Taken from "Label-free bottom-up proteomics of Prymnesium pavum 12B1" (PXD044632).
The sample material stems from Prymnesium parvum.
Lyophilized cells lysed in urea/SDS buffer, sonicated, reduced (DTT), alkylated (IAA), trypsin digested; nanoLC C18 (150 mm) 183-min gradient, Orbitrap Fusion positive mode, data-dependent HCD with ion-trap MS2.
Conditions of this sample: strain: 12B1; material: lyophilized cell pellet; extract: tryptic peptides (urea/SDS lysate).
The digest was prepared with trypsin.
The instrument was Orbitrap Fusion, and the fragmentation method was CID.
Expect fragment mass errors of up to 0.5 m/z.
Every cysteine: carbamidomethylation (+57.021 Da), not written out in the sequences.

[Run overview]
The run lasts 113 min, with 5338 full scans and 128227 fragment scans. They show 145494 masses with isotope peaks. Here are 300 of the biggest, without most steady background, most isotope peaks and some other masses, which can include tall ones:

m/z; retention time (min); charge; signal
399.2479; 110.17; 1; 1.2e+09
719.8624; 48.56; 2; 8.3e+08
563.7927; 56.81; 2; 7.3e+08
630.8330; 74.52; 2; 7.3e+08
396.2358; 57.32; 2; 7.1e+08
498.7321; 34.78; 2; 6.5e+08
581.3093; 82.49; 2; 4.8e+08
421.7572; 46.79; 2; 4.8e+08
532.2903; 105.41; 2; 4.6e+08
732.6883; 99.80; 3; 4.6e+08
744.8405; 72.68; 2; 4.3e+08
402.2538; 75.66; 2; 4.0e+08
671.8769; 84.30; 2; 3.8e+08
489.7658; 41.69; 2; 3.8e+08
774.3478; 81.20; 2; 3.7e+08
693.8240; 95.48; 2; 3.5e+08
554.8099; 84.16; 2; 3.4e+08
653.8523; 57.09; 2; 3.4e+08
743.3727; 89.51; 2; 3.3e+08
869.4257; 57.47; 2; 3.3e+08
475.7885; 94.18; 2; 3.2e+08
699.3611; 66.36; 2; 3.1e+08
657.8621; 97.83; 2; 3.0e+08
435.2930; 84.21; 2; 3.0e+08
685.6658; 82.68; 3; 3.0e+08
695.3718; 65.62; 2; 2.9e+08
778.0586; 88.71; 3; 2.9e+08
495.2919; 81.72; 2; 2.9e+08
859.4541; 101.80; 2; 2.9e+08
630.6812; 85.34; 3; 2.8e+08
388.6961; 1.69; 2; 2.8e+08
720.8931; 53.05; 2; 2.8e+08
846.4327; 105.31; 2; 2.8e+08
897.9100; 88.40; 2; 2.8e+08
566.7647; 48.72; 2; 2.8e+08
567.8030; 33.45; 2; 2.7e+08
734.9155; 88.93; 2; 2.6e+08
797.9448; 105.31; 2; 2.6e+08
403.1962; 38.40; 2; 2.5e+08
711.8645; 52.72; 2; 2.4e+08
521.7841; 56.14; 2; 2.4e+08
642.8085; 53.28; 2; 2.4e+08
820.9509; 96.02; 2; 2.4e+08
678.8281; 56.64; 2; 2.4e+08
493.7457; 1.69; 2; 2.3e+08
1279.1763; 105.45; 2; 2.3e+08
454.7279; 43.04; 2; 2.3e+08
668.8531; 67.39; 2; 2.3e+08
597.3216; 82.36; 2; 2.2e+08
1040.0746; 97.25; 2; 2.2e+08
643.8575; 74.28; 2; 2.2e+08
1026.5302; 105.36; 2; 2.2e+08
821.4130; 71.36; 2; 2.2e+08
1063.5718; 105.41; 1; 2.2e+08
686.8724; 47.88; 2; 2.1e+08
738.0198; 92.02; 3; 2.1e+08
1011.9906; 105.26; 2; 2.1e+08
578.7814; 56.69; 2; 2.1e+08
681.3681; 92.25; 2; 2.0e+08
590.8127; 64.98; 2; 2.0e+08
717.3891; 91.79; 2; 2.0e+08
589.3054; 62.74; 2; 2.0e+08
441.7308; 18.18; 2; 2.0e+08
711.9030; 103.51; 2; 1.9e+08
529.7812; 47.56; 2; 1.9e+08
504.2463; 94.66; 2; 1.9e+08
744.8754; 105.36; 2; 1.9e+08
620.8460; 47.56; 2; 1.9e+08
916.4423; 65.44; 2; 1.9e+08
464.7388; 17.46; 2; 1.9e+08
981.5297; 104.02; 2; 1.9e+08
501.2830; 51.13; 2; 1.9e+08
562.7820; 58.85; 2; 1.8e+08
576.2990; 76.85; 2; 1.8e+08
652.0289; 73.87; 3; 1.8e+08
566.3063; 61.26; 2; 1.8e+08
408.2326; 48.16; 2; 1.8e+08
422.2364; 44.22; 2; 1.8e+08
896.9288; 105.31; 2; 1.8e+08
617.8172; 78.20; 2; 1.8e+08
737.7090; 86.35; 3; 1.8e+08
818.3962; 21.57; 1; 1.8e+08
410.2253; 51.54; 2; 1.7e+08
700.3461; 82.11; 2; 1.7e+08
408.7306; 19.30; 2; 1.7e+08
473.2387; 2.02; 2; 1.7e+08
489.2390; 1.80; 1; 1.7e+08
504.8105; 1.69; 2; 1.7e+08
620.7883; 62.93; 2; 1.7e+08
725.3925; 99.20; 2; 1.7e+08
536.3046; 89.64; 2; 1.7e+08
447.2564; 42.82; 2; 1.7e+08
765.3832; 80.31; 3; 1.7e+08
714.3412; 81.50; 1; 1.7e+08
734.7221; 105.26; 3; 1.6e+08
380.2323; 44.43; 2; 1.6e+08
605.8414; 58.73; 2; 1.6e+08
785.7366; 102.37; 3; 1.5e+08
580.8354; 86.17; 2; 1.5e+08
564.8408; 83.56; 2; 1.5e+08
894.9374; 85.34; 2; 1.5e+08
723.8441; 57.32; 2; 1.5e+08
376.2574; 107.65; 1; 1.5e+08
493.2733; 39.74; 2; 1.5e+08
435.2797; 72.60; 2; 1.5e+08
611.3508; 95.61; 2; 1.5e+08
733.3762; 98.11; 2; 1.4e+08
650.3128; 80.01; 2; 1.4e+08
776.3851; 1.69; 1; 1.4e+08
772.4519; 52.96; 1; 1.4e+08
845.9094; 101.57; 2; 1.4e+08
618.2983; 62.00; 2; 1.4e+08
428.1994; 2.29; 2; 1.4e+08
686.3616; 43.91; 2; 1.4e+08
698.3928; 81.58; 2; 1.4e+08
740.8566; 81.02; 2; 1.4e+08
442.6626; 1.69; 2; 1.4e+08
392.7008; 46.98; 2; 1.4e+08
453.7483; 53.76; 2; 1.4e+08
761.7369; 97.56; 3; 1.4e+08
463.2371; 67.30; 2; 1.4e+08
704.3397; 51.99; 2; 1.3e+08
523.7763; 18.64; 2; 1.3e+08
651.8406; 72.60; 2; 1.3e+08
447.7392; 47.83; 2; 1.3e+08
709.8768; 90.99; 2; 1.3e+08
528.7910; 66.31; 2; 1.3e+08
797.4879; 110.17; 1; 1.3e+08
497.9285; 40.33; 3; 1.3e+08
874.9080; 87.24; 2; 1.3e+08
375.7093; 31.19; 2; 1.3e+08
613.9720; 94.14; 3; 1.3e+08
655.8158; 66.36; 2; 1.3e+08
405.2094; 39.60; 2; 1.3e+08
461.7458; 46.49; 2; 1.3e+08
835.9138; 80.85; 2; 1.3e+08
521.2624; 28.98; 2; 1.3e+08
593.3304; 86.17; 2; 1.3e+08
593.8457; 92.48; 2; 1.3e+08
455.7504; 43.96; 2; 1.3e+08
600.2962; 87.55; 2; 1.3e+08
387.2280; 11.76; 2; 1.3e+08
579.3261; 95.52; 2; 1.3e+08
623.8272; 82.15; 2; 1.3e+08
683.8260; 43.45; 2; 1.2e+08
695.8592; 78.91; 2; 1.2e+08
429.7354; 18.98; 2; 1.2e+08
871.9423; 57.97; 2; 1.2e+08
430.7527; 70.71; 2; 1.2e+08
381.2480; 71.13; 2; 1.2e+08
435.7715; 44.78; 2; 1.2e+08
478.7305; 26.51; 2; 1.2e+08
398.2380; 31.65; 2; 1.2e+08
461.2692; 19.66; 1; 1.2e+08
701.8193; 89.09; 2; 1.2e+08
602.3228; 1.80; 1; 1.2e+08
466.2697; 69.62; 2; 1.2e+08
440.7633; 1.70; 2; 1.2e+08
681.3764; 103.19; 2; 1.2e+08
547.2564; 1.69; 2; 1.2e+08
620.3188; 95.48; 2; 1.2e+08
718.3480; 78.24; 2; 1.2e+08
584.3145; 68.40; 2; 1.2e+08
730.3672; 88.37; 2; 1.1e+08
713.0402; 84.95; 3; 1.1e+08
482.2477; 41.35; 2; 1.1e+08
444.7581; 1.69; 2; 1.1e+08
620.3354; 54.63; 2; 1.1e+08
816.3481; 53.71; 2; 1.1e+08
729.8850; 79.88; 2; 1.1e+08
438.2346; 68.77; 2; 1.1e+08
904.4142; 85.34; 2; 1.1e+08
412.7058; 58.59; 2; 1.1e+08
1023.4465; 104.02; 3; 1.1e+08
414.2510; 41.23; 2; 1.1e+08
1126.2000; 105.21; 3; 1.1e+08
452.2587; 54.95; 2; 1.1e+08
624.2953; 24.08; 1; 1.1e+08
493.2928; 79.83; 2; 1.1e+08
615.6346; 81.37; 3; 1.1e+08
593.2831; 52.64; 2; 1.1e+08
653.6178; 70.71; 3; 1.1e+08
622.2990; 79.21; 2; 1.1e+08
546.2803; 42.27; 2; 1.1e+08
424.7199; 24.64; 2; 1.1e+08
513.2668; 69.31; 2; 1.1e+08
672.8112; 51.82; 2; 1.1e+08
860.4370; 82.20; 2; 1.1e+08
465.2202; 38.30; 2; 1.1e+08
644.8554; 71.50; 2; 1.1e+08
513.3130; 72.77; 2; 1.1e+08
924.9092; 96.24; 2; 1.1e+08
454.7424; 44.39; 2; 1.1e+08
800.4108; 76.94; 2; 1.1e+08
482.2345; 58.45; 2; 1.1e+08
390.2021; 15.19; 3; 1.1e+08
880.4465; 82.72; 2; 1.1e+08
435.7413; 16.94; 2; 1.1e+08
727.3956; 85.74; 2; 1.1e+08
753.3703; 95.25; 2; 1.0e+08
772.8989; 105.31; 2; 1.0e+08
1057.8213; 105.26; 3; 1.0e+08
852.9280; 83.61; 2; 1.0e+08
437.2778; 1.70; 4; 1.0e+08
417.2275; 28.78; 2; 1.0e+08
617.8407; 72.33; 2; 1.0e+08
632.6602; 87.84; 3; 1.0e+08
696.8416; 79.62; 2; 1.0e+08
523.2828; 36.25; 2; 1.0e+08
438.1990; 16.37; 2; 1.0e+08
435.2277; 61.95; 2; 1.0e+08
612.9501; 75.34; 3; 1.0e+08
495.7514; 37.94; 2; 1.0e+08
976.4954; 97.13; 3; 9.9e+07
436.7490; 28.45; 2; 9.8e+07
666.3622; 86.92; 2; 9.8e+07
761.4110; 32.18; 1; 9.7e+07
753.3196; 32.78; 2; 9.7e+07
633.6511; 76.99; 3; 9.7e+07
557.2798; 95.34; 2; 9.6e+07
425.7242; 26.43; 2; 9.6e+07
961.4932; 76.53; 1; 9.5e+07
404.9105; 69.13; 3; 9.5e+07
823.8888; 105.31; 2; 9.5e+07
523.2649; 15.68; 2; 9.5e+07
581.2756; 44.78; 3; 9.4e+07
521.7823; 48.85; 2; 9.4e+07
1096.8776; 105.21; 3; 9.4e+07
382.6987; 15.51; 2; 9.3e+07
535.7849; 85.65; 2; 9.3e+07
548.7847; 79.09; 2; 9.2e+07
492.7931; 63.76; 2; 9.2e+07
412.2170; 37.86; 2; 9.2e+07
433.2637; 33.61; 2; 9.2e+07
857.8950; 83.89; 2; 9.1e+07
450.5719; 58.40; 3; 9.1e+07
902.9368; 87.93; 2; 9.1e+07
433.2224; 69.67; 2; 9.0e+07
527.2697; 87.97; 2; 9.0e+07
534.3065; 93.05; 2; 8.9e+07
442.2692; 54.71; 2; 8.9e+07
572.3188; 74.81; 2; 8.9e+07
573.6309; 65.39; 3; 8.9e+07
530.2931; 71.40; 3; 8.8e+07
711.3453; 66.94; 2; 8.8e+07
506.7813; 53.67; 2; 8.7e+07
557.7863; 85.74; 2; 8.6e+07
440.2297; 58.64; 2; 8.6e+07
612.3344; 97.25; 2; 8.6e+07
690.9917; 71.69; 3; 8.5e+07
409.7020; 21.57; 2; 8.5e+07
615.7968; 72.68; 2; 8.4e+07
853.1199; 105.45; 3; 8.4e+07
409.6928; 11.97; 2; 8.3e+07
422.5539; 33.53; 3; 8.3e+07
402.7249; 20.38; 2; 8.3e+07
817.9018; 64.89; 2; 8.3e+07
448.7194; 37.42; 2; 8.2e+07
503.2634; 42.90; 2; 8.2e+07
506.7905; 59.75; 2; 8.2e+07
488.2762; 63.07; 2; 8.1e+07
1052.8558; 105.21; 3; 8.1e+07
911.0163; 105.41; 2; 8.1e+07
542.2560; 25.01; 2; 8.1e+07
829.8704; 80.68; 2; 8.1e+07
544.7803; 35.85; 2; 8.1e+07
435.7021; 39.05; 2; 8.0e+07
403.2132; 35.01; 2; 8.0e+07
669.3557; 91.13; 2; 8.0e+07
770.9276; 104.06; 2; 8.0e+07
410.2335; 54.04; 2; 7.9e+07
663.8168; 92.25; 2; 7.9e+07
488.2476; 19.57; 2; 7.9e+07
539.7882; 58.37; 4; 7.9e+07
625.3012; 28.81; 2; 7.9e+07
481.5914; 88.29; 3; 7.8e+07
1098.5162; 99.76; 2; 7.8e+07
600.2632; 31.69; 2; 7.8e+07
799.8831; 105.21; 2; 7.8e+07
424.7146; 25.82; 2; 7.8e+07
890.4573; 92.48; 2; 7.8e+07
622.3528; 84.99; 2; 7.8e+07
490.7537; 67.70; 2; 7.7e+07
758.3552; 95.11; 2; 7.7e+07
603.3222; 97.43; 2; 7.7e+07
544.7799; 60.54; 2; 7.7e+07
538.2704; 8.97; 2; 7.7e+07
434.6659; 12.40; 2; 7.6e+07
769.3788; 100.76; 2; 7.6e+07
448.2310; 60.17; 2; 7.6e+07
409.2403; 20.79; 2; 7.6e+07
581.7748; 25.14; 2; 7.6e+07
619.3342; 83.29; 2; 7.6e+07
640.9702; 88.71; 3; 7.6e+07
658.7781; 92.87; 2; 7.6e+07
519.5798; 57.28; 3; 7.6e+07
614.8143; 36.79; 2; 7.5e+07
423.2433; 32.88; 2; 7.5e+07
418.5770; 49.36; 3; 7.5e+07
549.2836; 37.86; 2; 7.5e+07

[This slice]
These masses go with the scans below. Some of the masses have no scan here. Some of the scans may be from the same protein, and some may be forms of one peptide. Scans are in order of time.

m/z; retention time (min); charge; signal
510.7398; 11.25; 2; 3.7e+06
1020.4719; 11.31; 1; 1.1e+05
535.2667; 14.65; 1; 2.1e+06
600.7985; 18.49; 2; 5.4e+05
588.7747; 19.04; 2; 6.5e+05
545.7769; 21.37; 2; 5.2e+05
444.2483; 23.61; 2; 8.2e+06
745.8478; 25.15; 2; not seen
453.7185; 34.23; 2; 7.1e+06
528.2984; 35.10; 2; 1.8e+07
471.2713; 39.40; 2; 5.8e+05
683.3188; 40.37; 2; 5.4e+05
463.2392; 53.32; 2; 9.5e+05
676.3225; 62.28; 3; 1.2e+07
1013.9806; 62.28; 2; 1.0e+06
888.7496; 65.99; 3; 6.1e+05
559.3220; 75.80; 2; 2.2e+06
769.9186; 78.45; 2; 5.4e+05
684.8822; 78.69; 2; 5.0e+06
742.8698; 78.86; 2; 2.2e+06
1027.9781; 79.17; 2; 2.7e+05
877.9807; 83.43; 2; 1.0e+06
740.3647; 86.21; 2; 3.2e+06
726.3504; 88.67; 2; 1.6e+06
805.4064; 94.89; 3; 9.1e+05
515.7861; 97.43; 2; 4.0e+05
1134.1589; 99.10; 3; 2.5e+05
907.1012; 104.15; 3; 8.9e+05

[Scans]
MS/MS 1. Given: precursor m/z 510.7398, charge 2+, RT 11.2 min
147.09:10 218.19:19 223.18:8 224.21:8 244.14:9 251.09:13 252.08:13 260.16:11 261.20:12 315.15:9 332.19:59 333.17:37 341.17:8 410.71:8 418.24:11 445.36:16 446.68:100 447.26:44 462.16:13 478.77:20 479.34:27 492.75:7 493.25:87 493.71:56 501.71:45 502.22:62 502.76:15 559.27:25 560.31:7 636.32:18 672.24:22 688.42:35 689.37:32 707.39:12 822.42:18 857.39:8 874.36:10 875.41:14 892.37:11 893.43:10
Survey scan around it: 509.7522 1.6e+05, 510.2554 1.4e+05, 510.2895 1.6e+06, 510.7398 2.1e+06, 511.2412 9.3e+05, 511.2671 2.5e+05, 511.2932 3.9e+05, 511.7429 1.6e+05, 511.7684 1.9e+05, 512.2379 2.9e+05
Peptide candidates: {"GAGM(+15.99)ENINAK": 0.99}
Source protein: Ribosomal protein eL8/eL30/eS12/Gadd45 domain-containing protein (AB1Y20_007858, A0AB34IT12)
Fragment matches: {"147.09": "y1", "218.19": "y2", "315.15": "b4-H2O", "332.19": "y3", "418.24": "y7++", "445.36": "y4", "446.68": "y8++", "462.16": "b5", "502.22": "precursor-H2O++", "559.27": "y5", "560.31": "y5 13C", "672.24": "b7-NH3", "688.42": "y6", "857.39": "b9-NH3", "874.36": "b9", "875.41": "y8-NH3", "892.37": "y8"}

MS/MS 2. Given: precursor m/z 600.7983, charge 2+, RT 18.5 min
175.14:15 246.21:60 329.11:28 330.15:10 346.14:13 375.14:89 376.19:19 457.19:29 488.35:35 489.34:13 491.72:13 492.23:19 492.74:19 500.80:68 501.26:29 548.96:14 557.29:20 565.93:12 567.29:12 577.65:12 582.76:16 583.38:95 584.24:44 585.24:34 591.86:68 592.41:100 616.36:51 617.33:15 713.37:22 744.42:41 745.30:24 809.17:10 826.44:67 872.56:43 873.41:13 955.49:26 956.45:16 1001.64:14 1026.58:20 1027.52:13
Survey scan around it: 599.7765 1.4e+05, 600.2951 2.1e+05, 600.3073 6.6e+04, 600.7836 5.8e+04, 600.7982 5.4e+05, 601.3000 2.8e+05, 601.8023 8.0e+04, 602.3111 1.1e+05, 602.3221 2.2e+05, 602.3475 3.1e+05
Peptide candidates: {"AEQQQQLEAR": 0.99}
Source protein: UBA domain-containing protein (AB1Y20_004018, A0AB34J691)
Fragment matches: {"175.14": "y1", "246.21": "y2", "329.11": "b3", "375.14": "y3", "376.19": "y3 13C", "457.19": "b4", "488.35": "y4", "489.34": "y4 13C", "500.80": "y8++", "557.29": "a5", "567.29": "b5-H2O", "591.86": "precursor-H2O++", "616.36": "y5", "617.33": "y5 13C", "713.37": "b6", "744.42": "y6", "745.30": "y6 13C", "826.44": "b7", "872.56": "y7", "873.41": "y7 13C", "955.49": "b8", "956.45": "b8 13C", "1026.58": "b9", "1027.52": "b9 13C"}

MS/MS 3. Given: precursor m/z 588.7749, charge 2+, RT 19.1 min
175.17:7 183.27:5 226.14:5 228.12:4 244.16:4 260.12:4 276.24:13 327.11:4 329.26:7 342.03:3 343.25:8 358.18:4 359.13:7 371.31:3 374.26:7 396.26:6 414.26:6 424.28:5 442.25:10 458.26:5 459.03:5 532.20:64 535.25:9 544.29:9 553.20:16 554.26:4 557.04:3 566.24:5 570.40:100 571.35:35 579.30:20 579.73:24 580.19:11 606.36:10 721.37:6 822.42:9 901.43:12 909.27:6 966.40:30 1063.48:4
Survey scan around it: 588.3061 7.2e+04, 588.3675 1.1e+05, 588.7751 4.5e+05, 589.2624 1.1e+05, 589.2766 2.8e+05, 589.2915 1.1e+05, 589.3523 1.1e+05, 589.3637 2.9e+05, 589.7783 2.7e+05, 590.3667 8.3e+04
Peptide candidates: {"LPGSTDSNETR": 0.99}
Source protein: Glycosyltransferase 2-like domain-containing protein (AB1Y20_018435, A0AB34JR08)
Fragment matches: {"175.17": "y1", "183.27": "a2", "276.24": "y2", "532.20": "y10++", "553.20": "b6-H2O", "554.26": "b6-H2O 13C", "579.73": "precursor-H2O++", "606.36": "y5", "721.37": "y6", "822.42": "y7", "901.43": "b9", "966.40": "y9", "1063.48": "y10"}

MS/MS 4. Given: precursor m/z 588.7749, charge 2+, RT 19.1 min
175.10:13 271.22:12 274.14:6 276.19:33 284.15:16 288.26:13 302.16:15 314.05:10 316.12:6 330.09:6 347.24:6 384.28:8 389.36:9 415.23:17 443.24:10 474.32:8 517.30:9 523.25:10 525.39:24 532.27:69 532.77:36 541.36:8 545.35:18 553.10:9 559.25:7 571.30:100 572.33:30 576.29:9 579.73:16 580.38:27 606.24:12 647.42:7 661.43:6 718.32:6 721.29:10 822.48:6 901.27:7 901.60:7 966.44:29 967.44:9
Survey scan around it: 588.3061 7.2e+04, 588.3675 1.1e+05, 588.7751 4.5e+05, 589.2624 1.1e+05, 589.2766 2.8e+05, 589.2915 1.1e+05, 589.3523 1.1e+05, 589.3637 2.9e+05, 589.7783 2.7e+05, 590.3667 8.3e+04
The same precursor as scan 3 and at about the same time. Shared peaks include scan 3's b9, y1, y2, y5, y6, y7, y9 and y10++.
Peptide candidates: {"LPGSTDSNETR": 0.99}
Source protein: Glycosyltransferase 2-like domain-containing protein (AB1Y20_018435, A0AB34JR08)
Fragment matches: {"175.10": "y1", "276.19": "y2", "523.25": "y10-H2O++", "532.27": "y10++", "571.30": "b6", "572.33": "b6 13C", "579.73": "precursor-H2O++", "606.24": "y5", "721.29": "y6", "822.48": "y7", "901.27": "b9", "966.44": "y9", "967.44": "y9 13C"}

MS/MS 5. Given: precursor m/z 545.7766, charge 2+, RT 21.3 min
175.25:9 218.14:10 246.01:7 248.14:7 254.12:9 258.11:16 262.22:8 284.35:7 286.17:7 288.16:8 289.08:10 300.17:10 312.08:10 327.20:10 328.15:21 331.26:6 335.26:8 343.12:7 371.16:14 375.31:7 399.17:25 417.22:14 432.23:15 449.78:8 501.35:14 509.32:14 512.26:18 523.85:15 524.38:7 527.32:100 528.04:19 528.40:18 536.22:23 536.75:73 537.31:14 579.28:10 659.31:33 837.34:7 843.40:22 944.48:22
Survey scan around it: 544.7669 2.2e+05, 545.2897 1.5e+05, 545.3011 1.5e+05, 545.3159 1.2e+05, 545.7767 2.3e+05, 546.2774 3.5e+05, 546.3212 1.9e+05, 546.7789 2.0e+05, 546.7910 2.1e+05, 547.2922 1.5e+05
Peptide candidates: {"RPEEFPSTK": 0.99}
Source protein: Alpha-1,6-mannosyl-glycoprotein 6-beta-N-acetylglucosaminyltransferase (AB1Y20_018013, A0AB34JMU1)
Fragment matches: {"248.14": "y2", "254.12": "b2", "335.26": "y3", "432.23": "y4", "512.26": "b4", "536.75": "precursor-H2O++", "579.28": "y5", "659.31": "b5", "837.34": "y7", "843.40": "b7", "944.48": "b8"}

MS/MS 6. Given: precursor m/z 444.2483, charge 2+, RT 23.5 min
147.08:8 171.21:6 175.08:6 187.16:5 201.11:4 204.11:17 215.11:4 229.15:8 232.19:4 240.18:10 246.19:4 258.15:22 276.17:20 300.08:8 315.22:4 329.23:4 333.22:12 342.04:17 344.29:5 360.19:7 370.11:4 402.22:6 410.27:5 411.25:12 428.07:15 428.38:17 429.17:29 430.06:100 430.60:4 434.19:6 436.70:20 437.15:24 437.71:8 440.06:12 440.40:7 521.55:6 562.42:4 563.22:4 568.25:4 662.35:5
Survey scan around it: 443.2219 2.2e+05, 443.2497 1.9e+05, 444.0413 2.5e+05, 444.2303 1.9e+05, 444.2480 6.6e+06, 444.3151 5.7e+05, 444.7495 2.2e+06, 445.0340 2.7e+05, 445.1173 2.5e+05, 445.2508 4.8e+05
Peptide candidates: none found

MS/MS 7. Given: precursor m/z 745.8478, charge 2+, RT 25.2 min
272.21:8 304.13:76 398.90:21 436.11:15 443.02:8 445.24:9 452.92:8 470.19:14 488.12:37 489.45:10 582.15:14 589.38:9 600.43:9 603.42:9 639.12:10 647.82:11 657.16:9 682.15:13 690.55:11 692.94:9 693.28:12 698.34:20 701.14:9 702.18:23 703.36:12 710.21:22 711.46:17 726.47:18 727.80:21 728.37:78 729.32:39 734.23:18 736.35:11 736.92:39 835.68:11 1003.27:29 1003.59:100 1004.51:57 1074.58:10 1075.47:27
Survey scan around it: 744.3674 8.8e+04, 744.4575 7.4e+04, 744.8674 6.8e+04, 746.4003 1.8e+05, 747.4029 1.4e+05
Peptide candidates: {"ATDEAPATAAETGSAK": 0.85, "other": 0.15}
Source protein: Branchpoint-bridging protein (AB1Y20_014541, A0AB34IDP9)
Fragment matches: {"470.19": "b5-H2O", "488.12": "b5", "710.21": "y15++", "734.23": "y8", "736.92": "precursor-H2O++", "1003.59": "y11", "1004.51": "y11 13C", "1074.58": "y12"}

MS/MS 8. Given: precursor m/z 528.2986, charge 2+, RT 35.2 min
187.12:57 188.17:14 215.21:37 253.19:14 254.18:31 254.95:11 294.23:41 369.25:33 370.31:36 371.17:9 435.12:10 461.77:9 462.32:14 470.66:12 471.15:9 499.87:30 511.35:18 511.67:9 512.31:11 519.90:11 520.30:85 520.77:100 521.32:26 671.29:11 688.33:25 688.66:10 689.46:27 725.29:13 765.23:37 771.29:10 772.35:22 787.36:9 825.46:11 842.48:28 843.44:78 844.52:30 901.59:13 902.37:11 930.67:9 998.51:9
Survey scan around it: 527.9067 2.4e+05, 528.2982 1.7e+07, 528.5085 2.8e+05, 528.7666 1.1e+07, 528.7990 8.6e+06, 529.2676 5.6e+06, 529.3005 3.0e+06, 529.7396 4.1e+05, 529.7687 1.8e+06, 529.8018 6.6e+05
Peptide candidates: not identified

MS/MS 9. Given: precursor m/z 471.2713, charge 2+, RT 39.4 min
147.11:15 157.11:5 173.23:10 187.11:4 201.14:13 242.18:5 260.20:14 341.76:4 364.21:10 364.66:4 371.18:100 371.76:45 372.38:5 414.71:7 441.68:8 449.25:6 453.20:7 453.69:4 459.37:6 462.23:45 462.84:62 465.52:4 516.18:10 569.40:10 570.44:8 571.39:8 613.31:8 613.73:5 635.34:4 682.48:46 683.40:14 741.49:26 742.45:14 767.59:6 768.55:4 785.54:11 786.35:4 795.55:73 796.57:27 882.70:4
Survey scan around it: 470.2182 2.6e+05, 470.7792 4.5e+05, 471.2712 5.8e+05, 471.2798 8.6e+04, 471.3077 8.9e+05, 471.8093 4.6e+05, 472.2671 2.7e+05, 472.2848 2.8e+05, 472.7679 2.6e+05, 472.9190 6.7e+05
Peptide candidates: unknown

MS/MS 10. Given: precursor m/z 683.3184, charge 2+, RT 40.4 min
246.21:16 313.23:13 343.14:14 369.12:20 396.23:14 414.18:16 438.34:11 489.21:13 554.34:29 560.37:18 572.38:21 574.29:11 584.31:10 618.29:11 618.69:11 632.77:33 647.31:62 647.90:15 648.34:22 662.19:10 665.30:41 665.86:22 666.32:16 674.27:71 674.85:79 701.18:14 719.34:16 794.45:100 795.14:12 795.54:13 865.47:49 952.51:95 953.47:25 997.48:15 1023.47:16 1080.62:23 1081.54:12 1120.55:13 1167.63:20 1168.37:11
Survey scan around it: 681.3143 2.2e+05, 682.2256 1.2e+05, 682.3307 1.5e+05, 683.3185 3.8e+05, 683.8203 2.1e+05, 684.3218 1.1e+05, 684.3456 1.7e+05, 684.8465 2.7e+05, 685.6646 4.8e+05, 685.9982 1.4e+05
Peptide candidates: {"TPSGASAFSANEAR": 0.99}
Source protein: DUF4097 domain-containing protein (AB1Y20_017617, A0AB34JPL1)
Fragment matches: {"246.21": "y2", "343.14": "b4", "396.23": "b5-H2O", "414.18": "b5", "489.21": "y4", "554.34": "b7-H2O", "560.37": "y5", "572.38": "b7", "584.31": "y12++", "632.77": "y13++", "647.31": "y6", "674.27": "precursor-H2O++", "719.34": "b8", "794.45": "y7", "865.47": "y8", "952.51": "y9", "953.47": "y9 13C", "1023.47": "y10", "1080.62": "y11", "1081.54": "y11 13C", "1120.55": "b12", "1167.63": "y12"}

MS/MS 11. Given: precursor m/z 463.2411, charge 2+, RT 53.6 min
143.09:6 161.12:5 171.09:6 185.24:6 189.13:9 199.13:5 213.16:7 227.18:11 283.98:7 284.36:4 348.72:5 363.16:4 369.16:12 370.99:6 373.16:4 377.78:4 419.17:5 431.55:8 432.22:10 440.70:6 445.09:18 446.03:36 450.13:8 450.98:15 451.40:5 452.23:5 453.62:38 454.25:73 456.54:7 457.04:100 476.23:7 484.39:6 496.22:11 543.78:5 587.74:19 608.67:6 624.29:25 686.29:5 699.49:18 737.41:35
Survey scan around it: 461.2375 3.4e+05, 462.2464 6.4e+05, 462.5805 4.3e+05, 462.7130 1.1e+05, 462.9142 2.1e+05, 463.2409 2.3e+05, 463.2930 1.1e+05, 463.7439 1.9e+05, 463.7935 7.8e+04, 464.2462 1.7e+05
Peptide candidates: {"TSIQFMAK": 0.70, "other": 0.30}
Source protein: Protein kinase domain-containing protein (AB1Y20_017866, A0AB34JQL8), if the peptide is right
Fragment matches: {"161.12": "a2", "171.09": "b2-H2O", "189.13": "b2", "369.16": "y6++", "454.25": "precursor-H2O++", "496.22": "y4", "624.29": "y5", "737.41": "y6"}

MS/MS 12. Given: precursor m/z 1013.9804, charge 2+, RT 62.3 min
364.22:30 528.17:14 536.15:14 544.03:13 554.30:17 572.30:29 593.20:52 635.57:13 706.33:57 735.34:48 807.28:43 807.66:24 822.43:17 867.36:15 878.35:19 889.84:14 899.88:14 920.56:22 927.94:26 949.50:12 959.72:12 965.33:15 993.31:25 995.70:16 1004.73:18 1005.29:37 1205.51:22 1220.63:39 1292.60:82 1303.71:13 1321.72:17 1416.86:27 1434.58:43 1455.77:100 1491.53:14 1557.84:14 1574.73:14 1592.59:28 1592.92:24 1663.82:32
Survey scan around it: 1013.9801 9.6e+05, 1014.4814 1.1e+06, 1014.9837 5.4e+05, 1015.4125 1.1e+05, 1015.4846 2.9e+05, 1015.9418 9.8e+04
Peptide candidates: {"TAVYHYSGNNITLGTACGK": 0.99}
Source protein: Ribosomal protein eL8/eL30/eS12/Gadd45 domain-containing protein (AB1Y20_007858, A0AB34IT12)
Fragment matches: {"364.22": "y3", "536.15": "y5", "554.30": "b5-H2O", "572.30": "b5", "593.20": "y6", "706.33": "y7", "735.34": "b6", "807.28": "y8", "822.43": "b7", "878.35": "y16++", "920.56": "y9", "927.94": "y17++", "993.31": "b9", "1005.29": "precursor-H2O++", "1205.51": "y12", "1220.63": "b11", "1292.60": "y13", "1303.71": "b12-H2O", "1321.72": "b12", "1416.86": "b13-H2O", "1434.58": "b13", "1455.77": "y14", "1491.53": "b14", "1574.73": "b15-H2O or y15-H2O", "1592.59": "y15 or b15", "1663.82": "b16"}

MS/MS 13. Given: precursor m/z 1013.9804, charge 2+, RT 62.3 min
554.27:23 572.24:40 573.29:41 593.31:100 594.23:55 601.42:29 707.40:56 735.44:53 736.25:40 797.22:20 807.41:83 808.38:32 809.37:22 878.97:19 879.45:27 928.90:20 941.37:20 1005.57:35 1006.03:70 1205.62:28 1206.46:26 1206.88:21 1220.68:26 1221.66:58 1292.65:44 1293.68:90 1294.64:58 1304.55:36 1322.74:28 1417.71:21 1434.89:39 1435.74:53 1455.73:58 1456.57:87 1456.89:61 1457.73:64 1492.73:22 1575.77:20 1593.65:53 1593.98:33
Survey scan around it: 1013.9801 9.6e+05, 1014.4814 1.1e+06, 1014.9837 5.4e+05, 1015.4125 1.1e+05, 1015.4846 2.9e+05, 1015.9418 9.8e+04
Same precursor as scan 12 and at about the same time. Shared peaks include scan 12's b6, b11, b13, y6, y8, y12, y13 and y14.
Peptide candidates: {"TAVYHYSGNNITLGTACGK": 0.99}
Source protein: Ribosomal protein eL8/eL30/eS12/Gadd45 domain-containing protein (AB1Y20_007858, A0AB34IT12)
Fragment matches: {"554.27": "b5-H2O", "572.24": "b5", "593.31": "y6", "707.40": "a6", "735.44": "b6", "797.22": "y15++ or b15++", "807.41": "y8", "808.38": "y8 13C", "879.45": "b8", "1205.62": "y12", "1206.46": "y12 13C", "1220.68": "b11", "1292.65": "y13", "1417.71": "b13-NH3", "1434.89": "b13", "1455.73": "y14", "1575.77": "b15-NH3 or y15-NH3"}

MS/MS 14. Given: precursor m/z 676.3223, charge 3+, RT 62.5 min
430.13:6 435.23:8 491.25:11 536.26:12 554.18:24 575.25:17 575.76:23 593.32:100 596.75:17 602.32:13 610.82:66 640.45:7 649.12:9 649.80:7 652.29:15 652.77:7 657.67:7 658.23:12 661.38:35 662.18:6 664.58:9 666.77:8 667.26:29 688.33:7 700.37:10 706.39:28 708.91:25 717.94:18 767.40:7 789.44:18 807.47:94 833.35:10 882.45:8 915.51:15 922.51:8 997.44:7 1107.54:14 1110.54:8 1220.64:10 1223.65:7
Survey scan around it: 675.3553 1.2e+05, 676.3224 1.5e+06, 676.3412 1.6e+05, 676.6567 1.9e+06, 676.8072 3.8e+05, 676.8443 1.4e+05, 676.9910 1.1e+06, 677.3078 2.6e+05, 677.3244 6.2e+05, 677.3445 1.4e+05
Same neutral mass as scan 12, in a different charge state and at about the same time. Recurring here: scan 12's b11, y5, y6, y7 and y8.
Peptide candidates: {"TAVYHYSGNNITLGTACGK": 0.90}
Source protein: Ribosomal protein eL8/eL30/eS12/Gadd45 domain-containing protein (AB1Y20_007858, A0AB34IT12)
Fragment matches: {"435.23": "y4 or b4", "536.26": "y5", "554.18": "b10++ or b5-H2O", "575.25": "y11++ or y6-H2O", "593.32": "y6", "610.82": "b11++", "661.38": "b12++", "688.33": "y7-H2O", "706.39": "y7", "708.91": "b13-H2O++", "717.94": "b13++", "789.44": "y8-H2O", "807.47": "y8", "1107.54": "b10", "1220.64": "b11"}

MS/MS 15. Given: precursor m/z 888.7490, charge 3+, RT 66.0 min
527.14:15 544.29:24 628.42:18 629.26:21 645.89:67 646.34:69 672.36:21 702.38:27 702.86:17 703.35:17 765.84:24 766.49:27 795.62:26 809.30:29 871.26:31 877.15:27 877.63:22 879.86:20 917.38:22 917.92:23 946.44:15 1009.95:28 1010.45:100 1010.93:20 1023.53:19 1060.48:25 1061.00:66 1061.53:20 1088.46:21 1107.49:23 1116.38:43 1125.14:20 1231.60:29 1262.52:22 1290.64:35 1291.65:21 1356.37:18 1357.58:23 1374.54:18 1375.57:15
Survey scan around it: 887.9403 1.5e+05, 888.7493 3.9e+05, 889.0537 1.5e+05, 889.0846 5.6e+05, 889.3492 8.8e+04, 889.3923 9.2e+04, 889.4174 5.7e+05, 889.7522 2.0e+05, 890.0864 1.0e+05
Peptide candidates: {"GSGSQQTGQDEGELPGLTIHQAGPDGK": 0.99}
Source protein: Alpha-1,6-mannosyl-glycoprotein 6-beta-N-acetylglucosaminyltransferase (AB1Y20_018013, A0AB34JMU1)
Fragment matches: {"527.14": "b6-H2O or y6-NH3", "544.29": "y6", "629.26": "b7-NH3", "645.89": "y13++", "672.36": "y7", "702.38": "y14++", "795.62": "y16++", "809.30": "y8", "917.92": "y18++", "946.44": "b10", "1010.45": "y20++", "1023.53": "y10", "1060.48": "y21++", "1290.64": "y13", "1291.65": "y13 13C", "1374.54": "b14", "1375.57": "b14 13C"}

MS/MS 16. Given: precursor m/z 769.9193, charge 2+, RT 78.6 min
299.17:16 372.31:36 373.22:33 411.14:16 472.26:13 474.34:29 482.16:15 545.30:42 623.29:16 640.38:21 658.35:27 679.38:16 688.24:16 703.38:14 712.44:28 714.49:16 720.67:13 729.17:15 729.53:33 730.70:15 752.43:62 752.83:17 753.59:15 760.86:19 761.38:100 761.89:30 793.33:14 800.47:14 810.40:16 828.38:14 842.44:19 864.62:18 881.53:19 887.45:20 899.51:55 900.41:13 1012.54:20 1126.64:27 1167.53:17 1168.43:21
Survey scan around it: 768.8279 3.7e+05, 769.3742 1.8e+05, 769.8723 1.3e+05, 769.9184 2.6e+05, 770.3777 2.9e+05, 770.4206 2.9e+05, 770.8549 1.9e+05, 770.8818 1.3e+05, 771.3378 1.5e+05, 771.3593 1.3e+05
Peptide candidates: {"AGANVNLGIALANQGR": 0.99}
Source protein: Alpha-1,6-mannosyl-glycoprotein 6-beta-N-acetylglucosaminyltransferase (AB1Y20_018013, A0AB34JMU1)
Fragment matches: {"474.34": "y4", "545.30": "y5", "623.29": "b7-NH3", "640.38": "b7", "658.35": "y6", "679.38": "b8-H2O", "712.44": "y7-NH3", "729.53": "y7", "730.70": "y7 13C", "761.38": "precursor-H2O++", "793.33": "b9-NH3", "810.40": "b9", "842.44": "y8", "881.53": "b10", "899.51": "y9", "900.41": "y9 13C", "1012.54": "y10", "1126.64": "y11"}

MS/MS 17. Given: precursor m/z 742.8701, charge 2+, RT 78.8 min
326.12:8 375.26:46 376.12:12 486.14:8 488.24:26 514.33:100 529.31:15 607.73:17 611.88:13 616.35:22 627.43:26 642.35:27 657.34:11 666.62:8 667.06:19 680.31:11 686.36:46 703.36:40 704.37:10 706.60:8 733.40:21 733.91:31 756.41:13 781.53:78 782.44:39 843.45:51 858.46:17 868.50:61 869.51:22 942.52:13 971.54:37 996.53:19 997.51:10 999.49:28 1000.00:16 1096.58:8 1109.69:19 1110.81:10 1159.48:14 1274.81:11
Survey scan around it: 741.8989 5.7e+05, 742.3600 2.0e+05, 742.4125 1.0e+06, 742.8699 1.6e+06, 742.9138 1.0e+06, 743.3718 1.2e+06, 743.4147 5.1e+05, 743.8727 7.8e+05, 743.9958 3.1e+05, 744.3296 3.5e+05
Peptide candidates: {"LPDCGVSEIPLER": 0.99}
Source protein: Branchpoint-bridging protein (AB1Y20_014541, A0AB34IDP9)
Fragment matches: {"326.12": "b3", "486.14": "b4", "514.33": "y4", "627.43": "y5", "642.35": "b6", "686.36": "y12++", "733.91": "precursor-H2O++", "756.41": "y6", "843.45": "y7", "858.46": "b8", "942.52": "y8", "971.54": "b9", "999.49": "y9", "1159.48": "y10", "1274.81": "y11"}

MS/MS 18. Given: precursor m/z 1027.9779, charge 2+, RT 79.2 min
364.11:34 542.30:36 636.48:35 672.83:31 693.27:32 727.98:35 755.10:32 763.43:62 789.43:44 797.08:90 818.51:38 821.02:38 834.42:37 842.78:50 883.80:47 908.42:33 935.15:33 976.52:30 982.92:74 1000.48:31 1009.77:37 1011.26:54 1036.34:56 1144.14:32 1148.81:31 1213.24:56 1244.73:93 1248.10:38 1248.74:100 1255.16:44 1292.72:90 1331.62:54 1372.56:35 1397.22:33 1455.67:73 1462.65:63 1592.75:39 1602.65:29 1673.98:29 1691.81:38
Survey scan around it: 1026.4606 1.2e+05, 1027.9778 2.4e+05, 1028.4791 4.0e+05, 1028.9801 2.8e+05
Peptide candidates: {"(+27.99)-TAVYHYSGNNITLGTACGK": 0.35, "other": 0.65}
Source protein: Ribosomal protein eL8/eL30/eS12/Gadd45 domain-containing protein (AB1Y20_007858, A0AB34IT12), if the peptide is right
Fragment matches: {"364.11": "y3", "763.43": "b6", "797.08": "y15++", "1148.81": "y11", "1248.74": "b11", "1292.72": "y13", "1331.62": "b12-H2O", "1455.67": "y14", "1462.65": "b13", "1592.75": "y15", "1602.65": "b15-H2O", "1673.98": "b16-H2O", "1691.81": "b16"}

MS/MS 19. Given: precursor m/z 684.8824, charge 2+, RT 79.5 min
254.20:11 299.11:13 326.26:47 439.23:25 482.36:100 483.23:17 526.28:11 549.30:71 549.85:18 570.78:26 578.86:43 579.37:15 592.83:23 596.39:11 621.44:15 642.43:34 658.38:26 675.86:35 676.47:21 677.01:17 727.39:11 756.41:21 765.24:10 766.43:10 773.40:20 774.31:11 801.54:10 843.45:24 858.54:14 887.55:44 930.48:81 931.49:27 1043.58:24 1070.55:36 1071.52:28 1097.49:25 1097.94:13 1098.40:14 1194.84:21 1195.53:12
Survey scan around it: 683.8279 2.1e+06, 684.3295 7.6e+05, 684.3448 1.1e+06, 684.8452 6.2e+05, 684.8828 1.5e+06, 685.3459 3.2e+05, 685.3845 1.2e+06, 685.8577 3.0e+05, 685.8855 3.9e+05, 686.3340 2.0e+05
Peptide candidates: {"LVLISSNCPPLR": 0.99}
Source protein: Ribosomal protein eL8/eL30/eS12/Gadd45 domain-containing protein (AB1Y20_007858, A0AB34IT12)
Fragment matches: {"326.26": "b3", "439.23": "b4", "482.36": "y4", "483.23": "y4 13C", "526.28": "b5", "578.86": "y10++", "642.43": "y5", "675.86": "precursor-H2O++", "727.39": "b7", "756.41": "y6", "843.45": "y7", "887.55": "b8", "930.48": "y8", "931.49": "y8 13C", "1043.58": "y9", "1194.84": "b11"}

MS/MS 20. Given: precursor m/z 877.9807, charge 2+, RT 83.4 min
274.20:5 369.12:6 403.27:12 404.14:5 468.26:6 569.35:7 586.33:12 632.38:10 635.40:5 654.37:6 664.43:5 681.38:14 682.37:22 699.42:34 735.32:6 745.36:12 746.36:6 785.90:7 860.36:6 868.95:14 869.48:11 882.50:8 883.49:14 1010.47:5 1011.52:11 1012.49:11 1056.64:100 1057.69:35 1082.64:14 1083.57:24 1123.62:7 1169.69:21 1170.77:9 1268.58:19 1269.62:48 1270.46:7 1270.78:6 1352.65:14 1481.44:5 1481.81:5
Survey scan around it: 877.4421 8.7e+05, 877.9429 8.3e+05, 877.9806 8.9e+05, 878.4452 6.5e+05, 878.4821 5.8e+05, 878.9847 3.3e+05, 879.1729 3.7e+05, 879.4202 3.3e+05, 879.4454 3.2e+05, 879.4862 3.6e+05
Peptide candidates: {"AASENIIPASTGAALAVAK": 0.60, "other": 0.40}
Source protein: Glyceraldehyde-3-phosphate dehydrogenase (AB1Y20_003222, A0AB34JCT4), if the peptide is right
Fragment matches: {"569.35": "b6-NH3", "586.33": "b6", "681.38": "b7-H2O", "682.37": "b7-NH3 or y8-H2O", "699.42": "b7", "868.95": "precursor-H2O++", "1056.64": "y12", "1057.69": "y12 13C", "1169.69": "y13", "1170.77": "y13 13C"}

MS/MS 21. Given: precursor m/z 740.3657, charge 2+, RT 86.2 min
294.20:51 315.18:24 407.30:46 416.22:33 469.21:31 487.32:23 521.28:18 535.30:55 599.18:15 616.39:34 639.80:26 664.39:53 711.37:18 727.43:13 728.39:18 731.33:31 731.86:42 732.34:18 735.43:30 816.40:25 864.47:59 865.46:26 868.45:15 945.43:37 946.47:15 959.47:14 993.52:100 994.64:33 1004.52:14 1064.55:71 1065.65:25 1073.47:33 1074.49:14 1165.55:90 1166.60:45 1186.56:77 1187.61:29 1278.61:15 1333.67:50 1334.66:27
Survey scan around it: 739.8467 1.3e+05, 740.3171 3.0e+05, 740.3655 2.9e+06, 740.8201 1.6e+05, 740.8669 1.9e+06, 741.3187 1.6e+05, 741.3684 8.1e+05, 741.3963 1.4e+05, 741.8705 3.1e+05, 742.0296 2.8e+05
Peptide candidates: {"SNITAEEAEQIFK": 0.99}
Source protein: EF-hand domain-containing protein (AB1Y20_021838, A0AB34JKY0)
Fragment matches: {"294.20": "y2", "315.18": "b3", "407.30": "y3", "416.22": "b4", "469.21": "b5-H2O", "487.32": "b5", "535.30": "y4", "616.39": "b6", "639.80": "y11++", "664.39": "y5", "727.43": "b7-H2O", "728.39": "b7-NH3", "731.86": "precursor-H2O++", "735.43": "y6", "816.40": "b8", "864.47": "y7", "865.46": "y7 13C", "945.43": "b9", "946.47": "b9 13C", "993.52": "y8", "994.64": "y8 13C", "1064.55": "y9", "1065.65": "y9 13C", "1073.47": "b10", "1074.49": "b10 13C", "1165.55": "y10", "1166.60": "y10 13C", "1186.56": "b11", "1187.61": "b11 13C", "1278.61": "y11", "1333.67": "b12", "1334.66": "b12 13C"}

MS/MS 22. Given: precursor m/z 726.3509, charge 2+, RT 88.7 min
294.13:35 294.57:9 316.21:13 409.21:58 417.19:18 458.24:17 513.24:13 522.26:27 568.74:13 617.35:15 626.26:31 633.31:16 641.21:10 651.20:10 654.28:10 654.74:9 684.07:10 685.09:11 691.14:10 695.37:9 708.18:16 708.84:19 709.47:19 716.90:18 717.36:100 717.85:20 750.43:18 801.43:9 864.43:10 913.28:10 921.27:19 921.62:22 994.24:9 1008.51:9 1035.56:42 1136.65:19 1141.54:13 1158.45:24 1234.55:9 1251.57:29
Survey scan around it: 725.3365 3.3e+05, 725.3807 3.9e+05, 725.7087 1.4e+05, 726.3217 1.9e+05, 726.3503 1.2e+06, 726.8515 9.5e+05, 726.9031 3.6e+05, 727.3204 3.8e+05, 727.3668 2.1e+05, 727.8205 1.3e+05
Peptide candidates: {"SLDTNGNDLLDFK": 0.99}
Source protein: EF-hand domain-containing protein (AB1Y20_021838, A0AB34JKY0)
Fragment matches: {"294.13": "y2", "316.21": "b3", "409.21": "y3", "417.19": "b4", "513.24": "b5-H2O", "522.26": "y4", "568.74": "y10++", "617.35": "y5-H2O or y11-H2O++", "626.26": "y11++", "717.36": "precursor-H2O++", "750.43": "y6", "864.43": "y7", "1035.56": "y9", "1136.65": "y10", "1141.54": "b11-NH3", "1158.45": "b11", "1234.55": "y11-NH3", "1251.57": "y11"}

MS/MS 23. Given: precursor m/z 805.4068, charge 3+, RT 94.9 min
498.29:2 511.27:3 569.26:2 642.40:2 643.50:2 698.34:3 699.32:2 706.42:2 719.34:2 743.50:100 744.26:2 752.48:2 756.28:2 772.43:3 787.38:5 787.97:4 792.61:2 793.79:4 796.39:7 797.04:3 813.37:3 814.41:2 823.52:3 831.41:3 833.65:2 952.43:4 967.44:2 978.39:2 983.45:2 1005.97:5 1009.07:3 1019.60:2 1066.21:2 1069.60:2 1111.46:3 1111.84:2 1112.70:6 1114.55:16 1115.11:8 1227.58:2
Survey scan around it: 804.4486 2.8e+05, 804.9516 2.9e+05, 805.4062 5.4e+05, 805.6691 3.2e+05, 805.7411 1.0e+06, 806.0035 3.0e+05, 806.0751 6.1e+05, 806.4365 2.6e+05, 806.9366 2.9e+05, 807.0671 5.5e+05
Peptide candidates: {"VSPNLEELHPAPDAIQDALGEAK": 0.90}
Source protein: Glyceraldehyde-3-phosphate dehydrogenase (AB1Y20_003222, A0AB34JCT4)
Fragment matches: {"511.27": "b5", "698.34": "y14++", "743.50": "y21+++", "792.61": "b15++", "813.37": "y8-H2O", "823.52": "y16++", "831.41": "y8", "952.43": "y18++", "1005.97": "b19++", "1009.07": "y19++", "1066.21": "y20++", "1114.55": "y21++", "1227.58": "y12"}

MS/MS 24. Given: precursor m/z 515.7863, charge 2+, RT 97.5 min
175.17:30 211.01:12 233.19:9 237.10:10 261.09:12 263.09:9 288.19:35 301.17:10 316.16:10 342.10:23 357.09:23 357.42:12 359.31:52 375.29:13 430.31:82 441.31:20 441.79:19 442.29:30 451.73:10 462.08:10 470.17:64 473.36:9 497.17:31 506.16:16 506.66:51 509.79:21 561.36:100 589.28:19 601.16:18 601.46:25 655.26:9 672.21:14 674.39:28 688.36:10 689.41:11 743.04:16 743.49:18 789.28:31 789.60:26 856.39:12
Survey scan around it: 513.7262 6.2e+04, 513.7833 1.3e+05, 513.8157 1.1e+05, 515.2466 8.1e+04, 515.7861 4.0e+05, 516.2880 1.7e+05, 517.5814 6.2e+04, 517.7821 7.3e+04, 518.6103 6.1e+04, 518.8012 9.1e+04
Peptide candidates: {"AGIDLMAALR": 0.99}
Source protein: Protein-serine/threonine kinase (AB1Y20_002627, A0AB34J9L4)
Fragment matches: {"175.17": "y1", "288.19": "y2", "357.09": "b4", "359.31": "y3", "430.31": "y4", "451.73": "y8++", "470.17": "b5", "506.66": "precursor-H2O++", "561.36": "y5", "601.46": "b6", "672.21": "b7", "674.39": "y6", "743.49": "b8", "789.28": "y7", "856.39": "b9"}

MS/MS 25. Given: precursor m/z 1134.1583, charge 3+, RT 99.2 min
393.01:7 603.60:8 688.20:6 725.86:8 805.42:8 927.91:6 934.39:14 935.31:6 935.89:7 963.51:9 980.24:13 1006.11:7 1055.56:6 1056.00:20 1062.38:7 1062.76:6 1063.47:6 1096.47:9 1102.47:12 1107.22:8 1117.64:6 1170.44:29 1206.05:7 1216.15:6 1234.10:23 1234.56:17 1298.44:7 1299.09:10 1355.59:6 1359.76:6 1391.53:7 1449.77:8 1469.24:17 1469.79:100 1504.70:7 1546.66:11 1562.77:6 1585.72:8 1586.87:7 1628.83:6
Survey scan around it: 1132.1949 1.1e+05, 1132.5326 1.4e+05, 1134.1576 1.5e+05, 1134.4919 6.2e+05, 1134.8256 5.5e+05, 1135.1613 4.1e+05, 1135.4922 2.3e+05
Peptide candidates: {"GGYDAPMLEGAGGDVRPGDWTCANCGANVFASK": 0.90}
Source protein: RanBP2-type domain-containing protein (AB1Y20_015051, A0AB34JZM6)
Fragment matches: {"393.01": "b4", "805.42": "b8", "927.91": "y17++", "934.39": "b9", "963.51": "a10", "980.24": "y28+++", "1006.11": "y18++", "1055.56": "y19++", "1062.38": "b11", "1096.47": "y31+++", "1102.47": "b12-NH3", "1170.44": "y22++", "1234.10": "y24++", "1355.59": "y26++", "1359.76": "b27-H2O++", "1469.24": "y28++", "1504.70": "y29++", "1546.66": "b16", "1585.72": "y14", "1586.87": "y14 13C"}

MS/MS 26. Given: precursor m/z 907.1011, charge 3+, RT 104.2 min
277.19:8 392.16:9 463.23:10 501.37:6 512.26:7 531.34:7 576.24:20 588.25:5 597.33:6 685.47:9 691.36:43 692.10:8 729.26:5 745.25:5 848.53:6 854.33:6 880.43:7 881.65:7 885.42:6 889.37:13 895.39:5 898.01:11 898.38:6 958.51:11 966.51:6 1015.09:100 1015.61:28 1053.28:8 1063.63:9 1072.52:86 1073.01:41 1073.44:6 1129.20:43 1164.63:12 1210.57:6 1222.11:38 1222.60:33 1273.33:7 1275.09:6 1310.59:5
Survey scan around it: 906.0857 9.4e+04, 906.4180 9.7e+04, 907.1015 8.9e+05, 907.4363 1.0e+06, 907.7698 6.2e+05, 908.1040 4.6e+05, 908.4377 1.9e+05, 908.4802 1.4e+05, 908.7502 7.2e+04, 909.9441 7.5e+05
Peptide candidates: {"FEDALDPAVLDDTAAQAQYPYLHR": 0.90}
Source protein: Alpha-1,6-mannosyl-glycoprotein 6-beta-N-acetylglucosaminyltransferase (AB1Y20_018013, A0AB34JMU1)
Fragment matches: {"277.19": "b2", "392.16": "b3", "463.23": "b4", "576.24": "b5", "685.47": "y5", "691.36": "b6", "848.53": "y6", "881.65": "y15++", "958.51": "b9", "966.51": "y17++", "1015.09": "y18++", "1063.63": "y19-H2O++", "1072.52": "y19++", "1129.20": "y20++", "1164.63": "y21++", "1222.11": "y22++", "1273.33": "b23++"}

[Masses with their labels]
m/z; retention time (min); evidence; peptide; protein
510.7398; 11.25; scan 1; GAGM(+15.99)ENINAK; Ribosomal protein eL8/eL30/eS12/Gadd45 domain-containing protein (A0AB34IT12)
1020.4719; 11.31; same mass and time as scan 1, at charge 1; GAGM(+15.99)ENINAK; Ribosomal protein eL8/eL30/eS12/Gadd45 domain-containing protein (A0AB34IT12)
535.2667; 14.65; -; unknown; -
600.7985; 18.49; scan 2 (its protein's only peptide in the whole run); AEQQQQLEAR; UBA domain-containing protein (A0AB34J691) (rests on one peptide)
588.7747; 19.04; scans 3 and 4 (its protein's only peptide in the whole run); LPGSTDSNETR; Glycosyltransferase 2-like domain-containing protein (A0AB34JR08) (rests on one peptide)
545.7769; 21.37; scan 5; RPEEFPSTK; Alpha-1,6-mannosyl-glycoprotein 6-beta-N-acetylglucosaminyltransferase (A0AB34JMU1)
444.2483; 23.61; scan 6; unknown; -
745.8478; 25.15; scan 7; ATDEAPATAAETGSAK; Branchpoint-bridging protein (A0AB34IDP9)
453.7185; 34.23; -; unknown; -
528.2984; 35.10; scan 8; unknown; -
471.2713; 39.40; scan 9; unknown; -
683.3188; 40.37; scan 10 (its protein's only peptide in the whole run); TPSGASAFSANEAR; DUF4097 domain-containing protein (A0AB34JPL1) (rests on one peptide)
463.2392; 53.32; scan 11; TSIQFMAK (uncertain); Protein kinase domain-containing protein (A0AB34JQL8), if the peptide is right
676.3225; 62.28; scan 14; TAVYHYSGNNITLGTACGK; Ribosomal protein eL8/eL30/eS12/Gadd45 domain-containing protein (A0AB34IT12)
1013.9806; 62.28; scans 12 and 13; TAVYHYSGNNITLGTACGK; Ribosomal protein eL8/eL30/eS12/Gadd45 domain-containing protein (A0AB34IT12)
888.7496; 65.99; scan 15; GSGSQQTGQDEGELPGLTIHQAGPDGK; Alpha-1,6-mannosyl-glycoprotein 6-beta-N-acetylglucosaminyltransferase (A0AB34JMU1)
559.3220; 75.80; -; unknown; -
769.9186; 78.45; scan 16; AGANVNLGIALANQGR; Alpha-1,6-mannosyl-glycoprotein 6-beta-N-acetylglucosaminyltransferase (A0AB34JMU1)
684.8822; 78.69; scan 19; LVLISSNCPPLR; Ribosomal protein eL8/eL30/eS12/Gadd45 domain-containing protein (A0AB34IT12)
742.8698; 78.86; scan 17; LPDCGVSEIPLER; Branchpoint-bridging protein (A0AB34IDP9)
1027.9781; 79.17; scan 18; (+27.99)-TAVYHYSGNNITLGTACGK (only a guess); Ribosomal protein eL8/eL30/eS12/Gadd45 domain-containing protein (A0AB34IT12), if the peptide is right
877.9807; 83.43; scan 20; AASENIIPASTGAALAVAK (uncertain); Glyceraldehyde-3-phosphate dehydrogenase (A0AB34JCT4), if the peptide is right
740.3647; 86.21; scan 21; SNITAEEAEQIFK; EF-hand domain-containing protein (A0AB34JKY0)
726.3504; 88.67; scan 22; SLDTNGNDLLDFK; EF-hand domain-containing protein (A0AB34JKY0)
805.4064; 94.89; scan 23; VSPNLEELHPAPDAIQDALGEAK; Glyceraldehyde-3-phosphate dehydrogenase (A0AB34JCT4)
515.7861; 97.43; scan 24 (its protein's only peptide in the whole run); AGIDLMAALR; Protein-serine/threonine kinase (A0AB34J9L4) (rests on one peptide)
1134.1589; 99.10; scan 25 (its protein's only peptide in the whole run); GGYDAPMLEGAGGDVRPGDWTCANCGANVFASK; RanBP2-type domain-containing protein (A0AB34JZM6) (rests on one peptide)
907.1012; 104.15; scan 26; FEDALDPAVLDDTAAQAQYPYLHR; Alpha-1,6-mannosyl-glycoprotein 6-beta-N-acetylglucosaminyltransferase (A0AB34JMU1)

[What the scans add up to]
- Scans 1, 12, 13, 14 and 19: 3 peptides of Ribosomal protein eL8/eL30/eS12/Gadd45 domain-containing protein (AB1Y20_007858, A0AB34IT12). These scans cover residues 13-22, 50-61 and 74-92 of its 117 residues. Scan 18 may belong here too.
- Scans 5, 15, 16 and 26: 4 peptides of Alpha-1,6-mannosyl-glycoprotein 6-beta-N-acetylglucosaminyltransferase (AB1Y20_018013, A0AB34JMU1). These scans cover residues 13-36, 250-258, 450-465 and 571-597 of its 620 residues.
- Scans 7 and 17: 2 peptides of Branchpoint-bridging protein (AB1Y20_014541, A0AB34IDP9). These scans cover residues 35-50 and 130-142 of its 513 residues.
- Scans 21 and 22: 2 peptides of EF-hand domain-containing protein (AB1Y20_021838, A0AB34JKY0). These scans cover residues 107-132 of its 144 residues.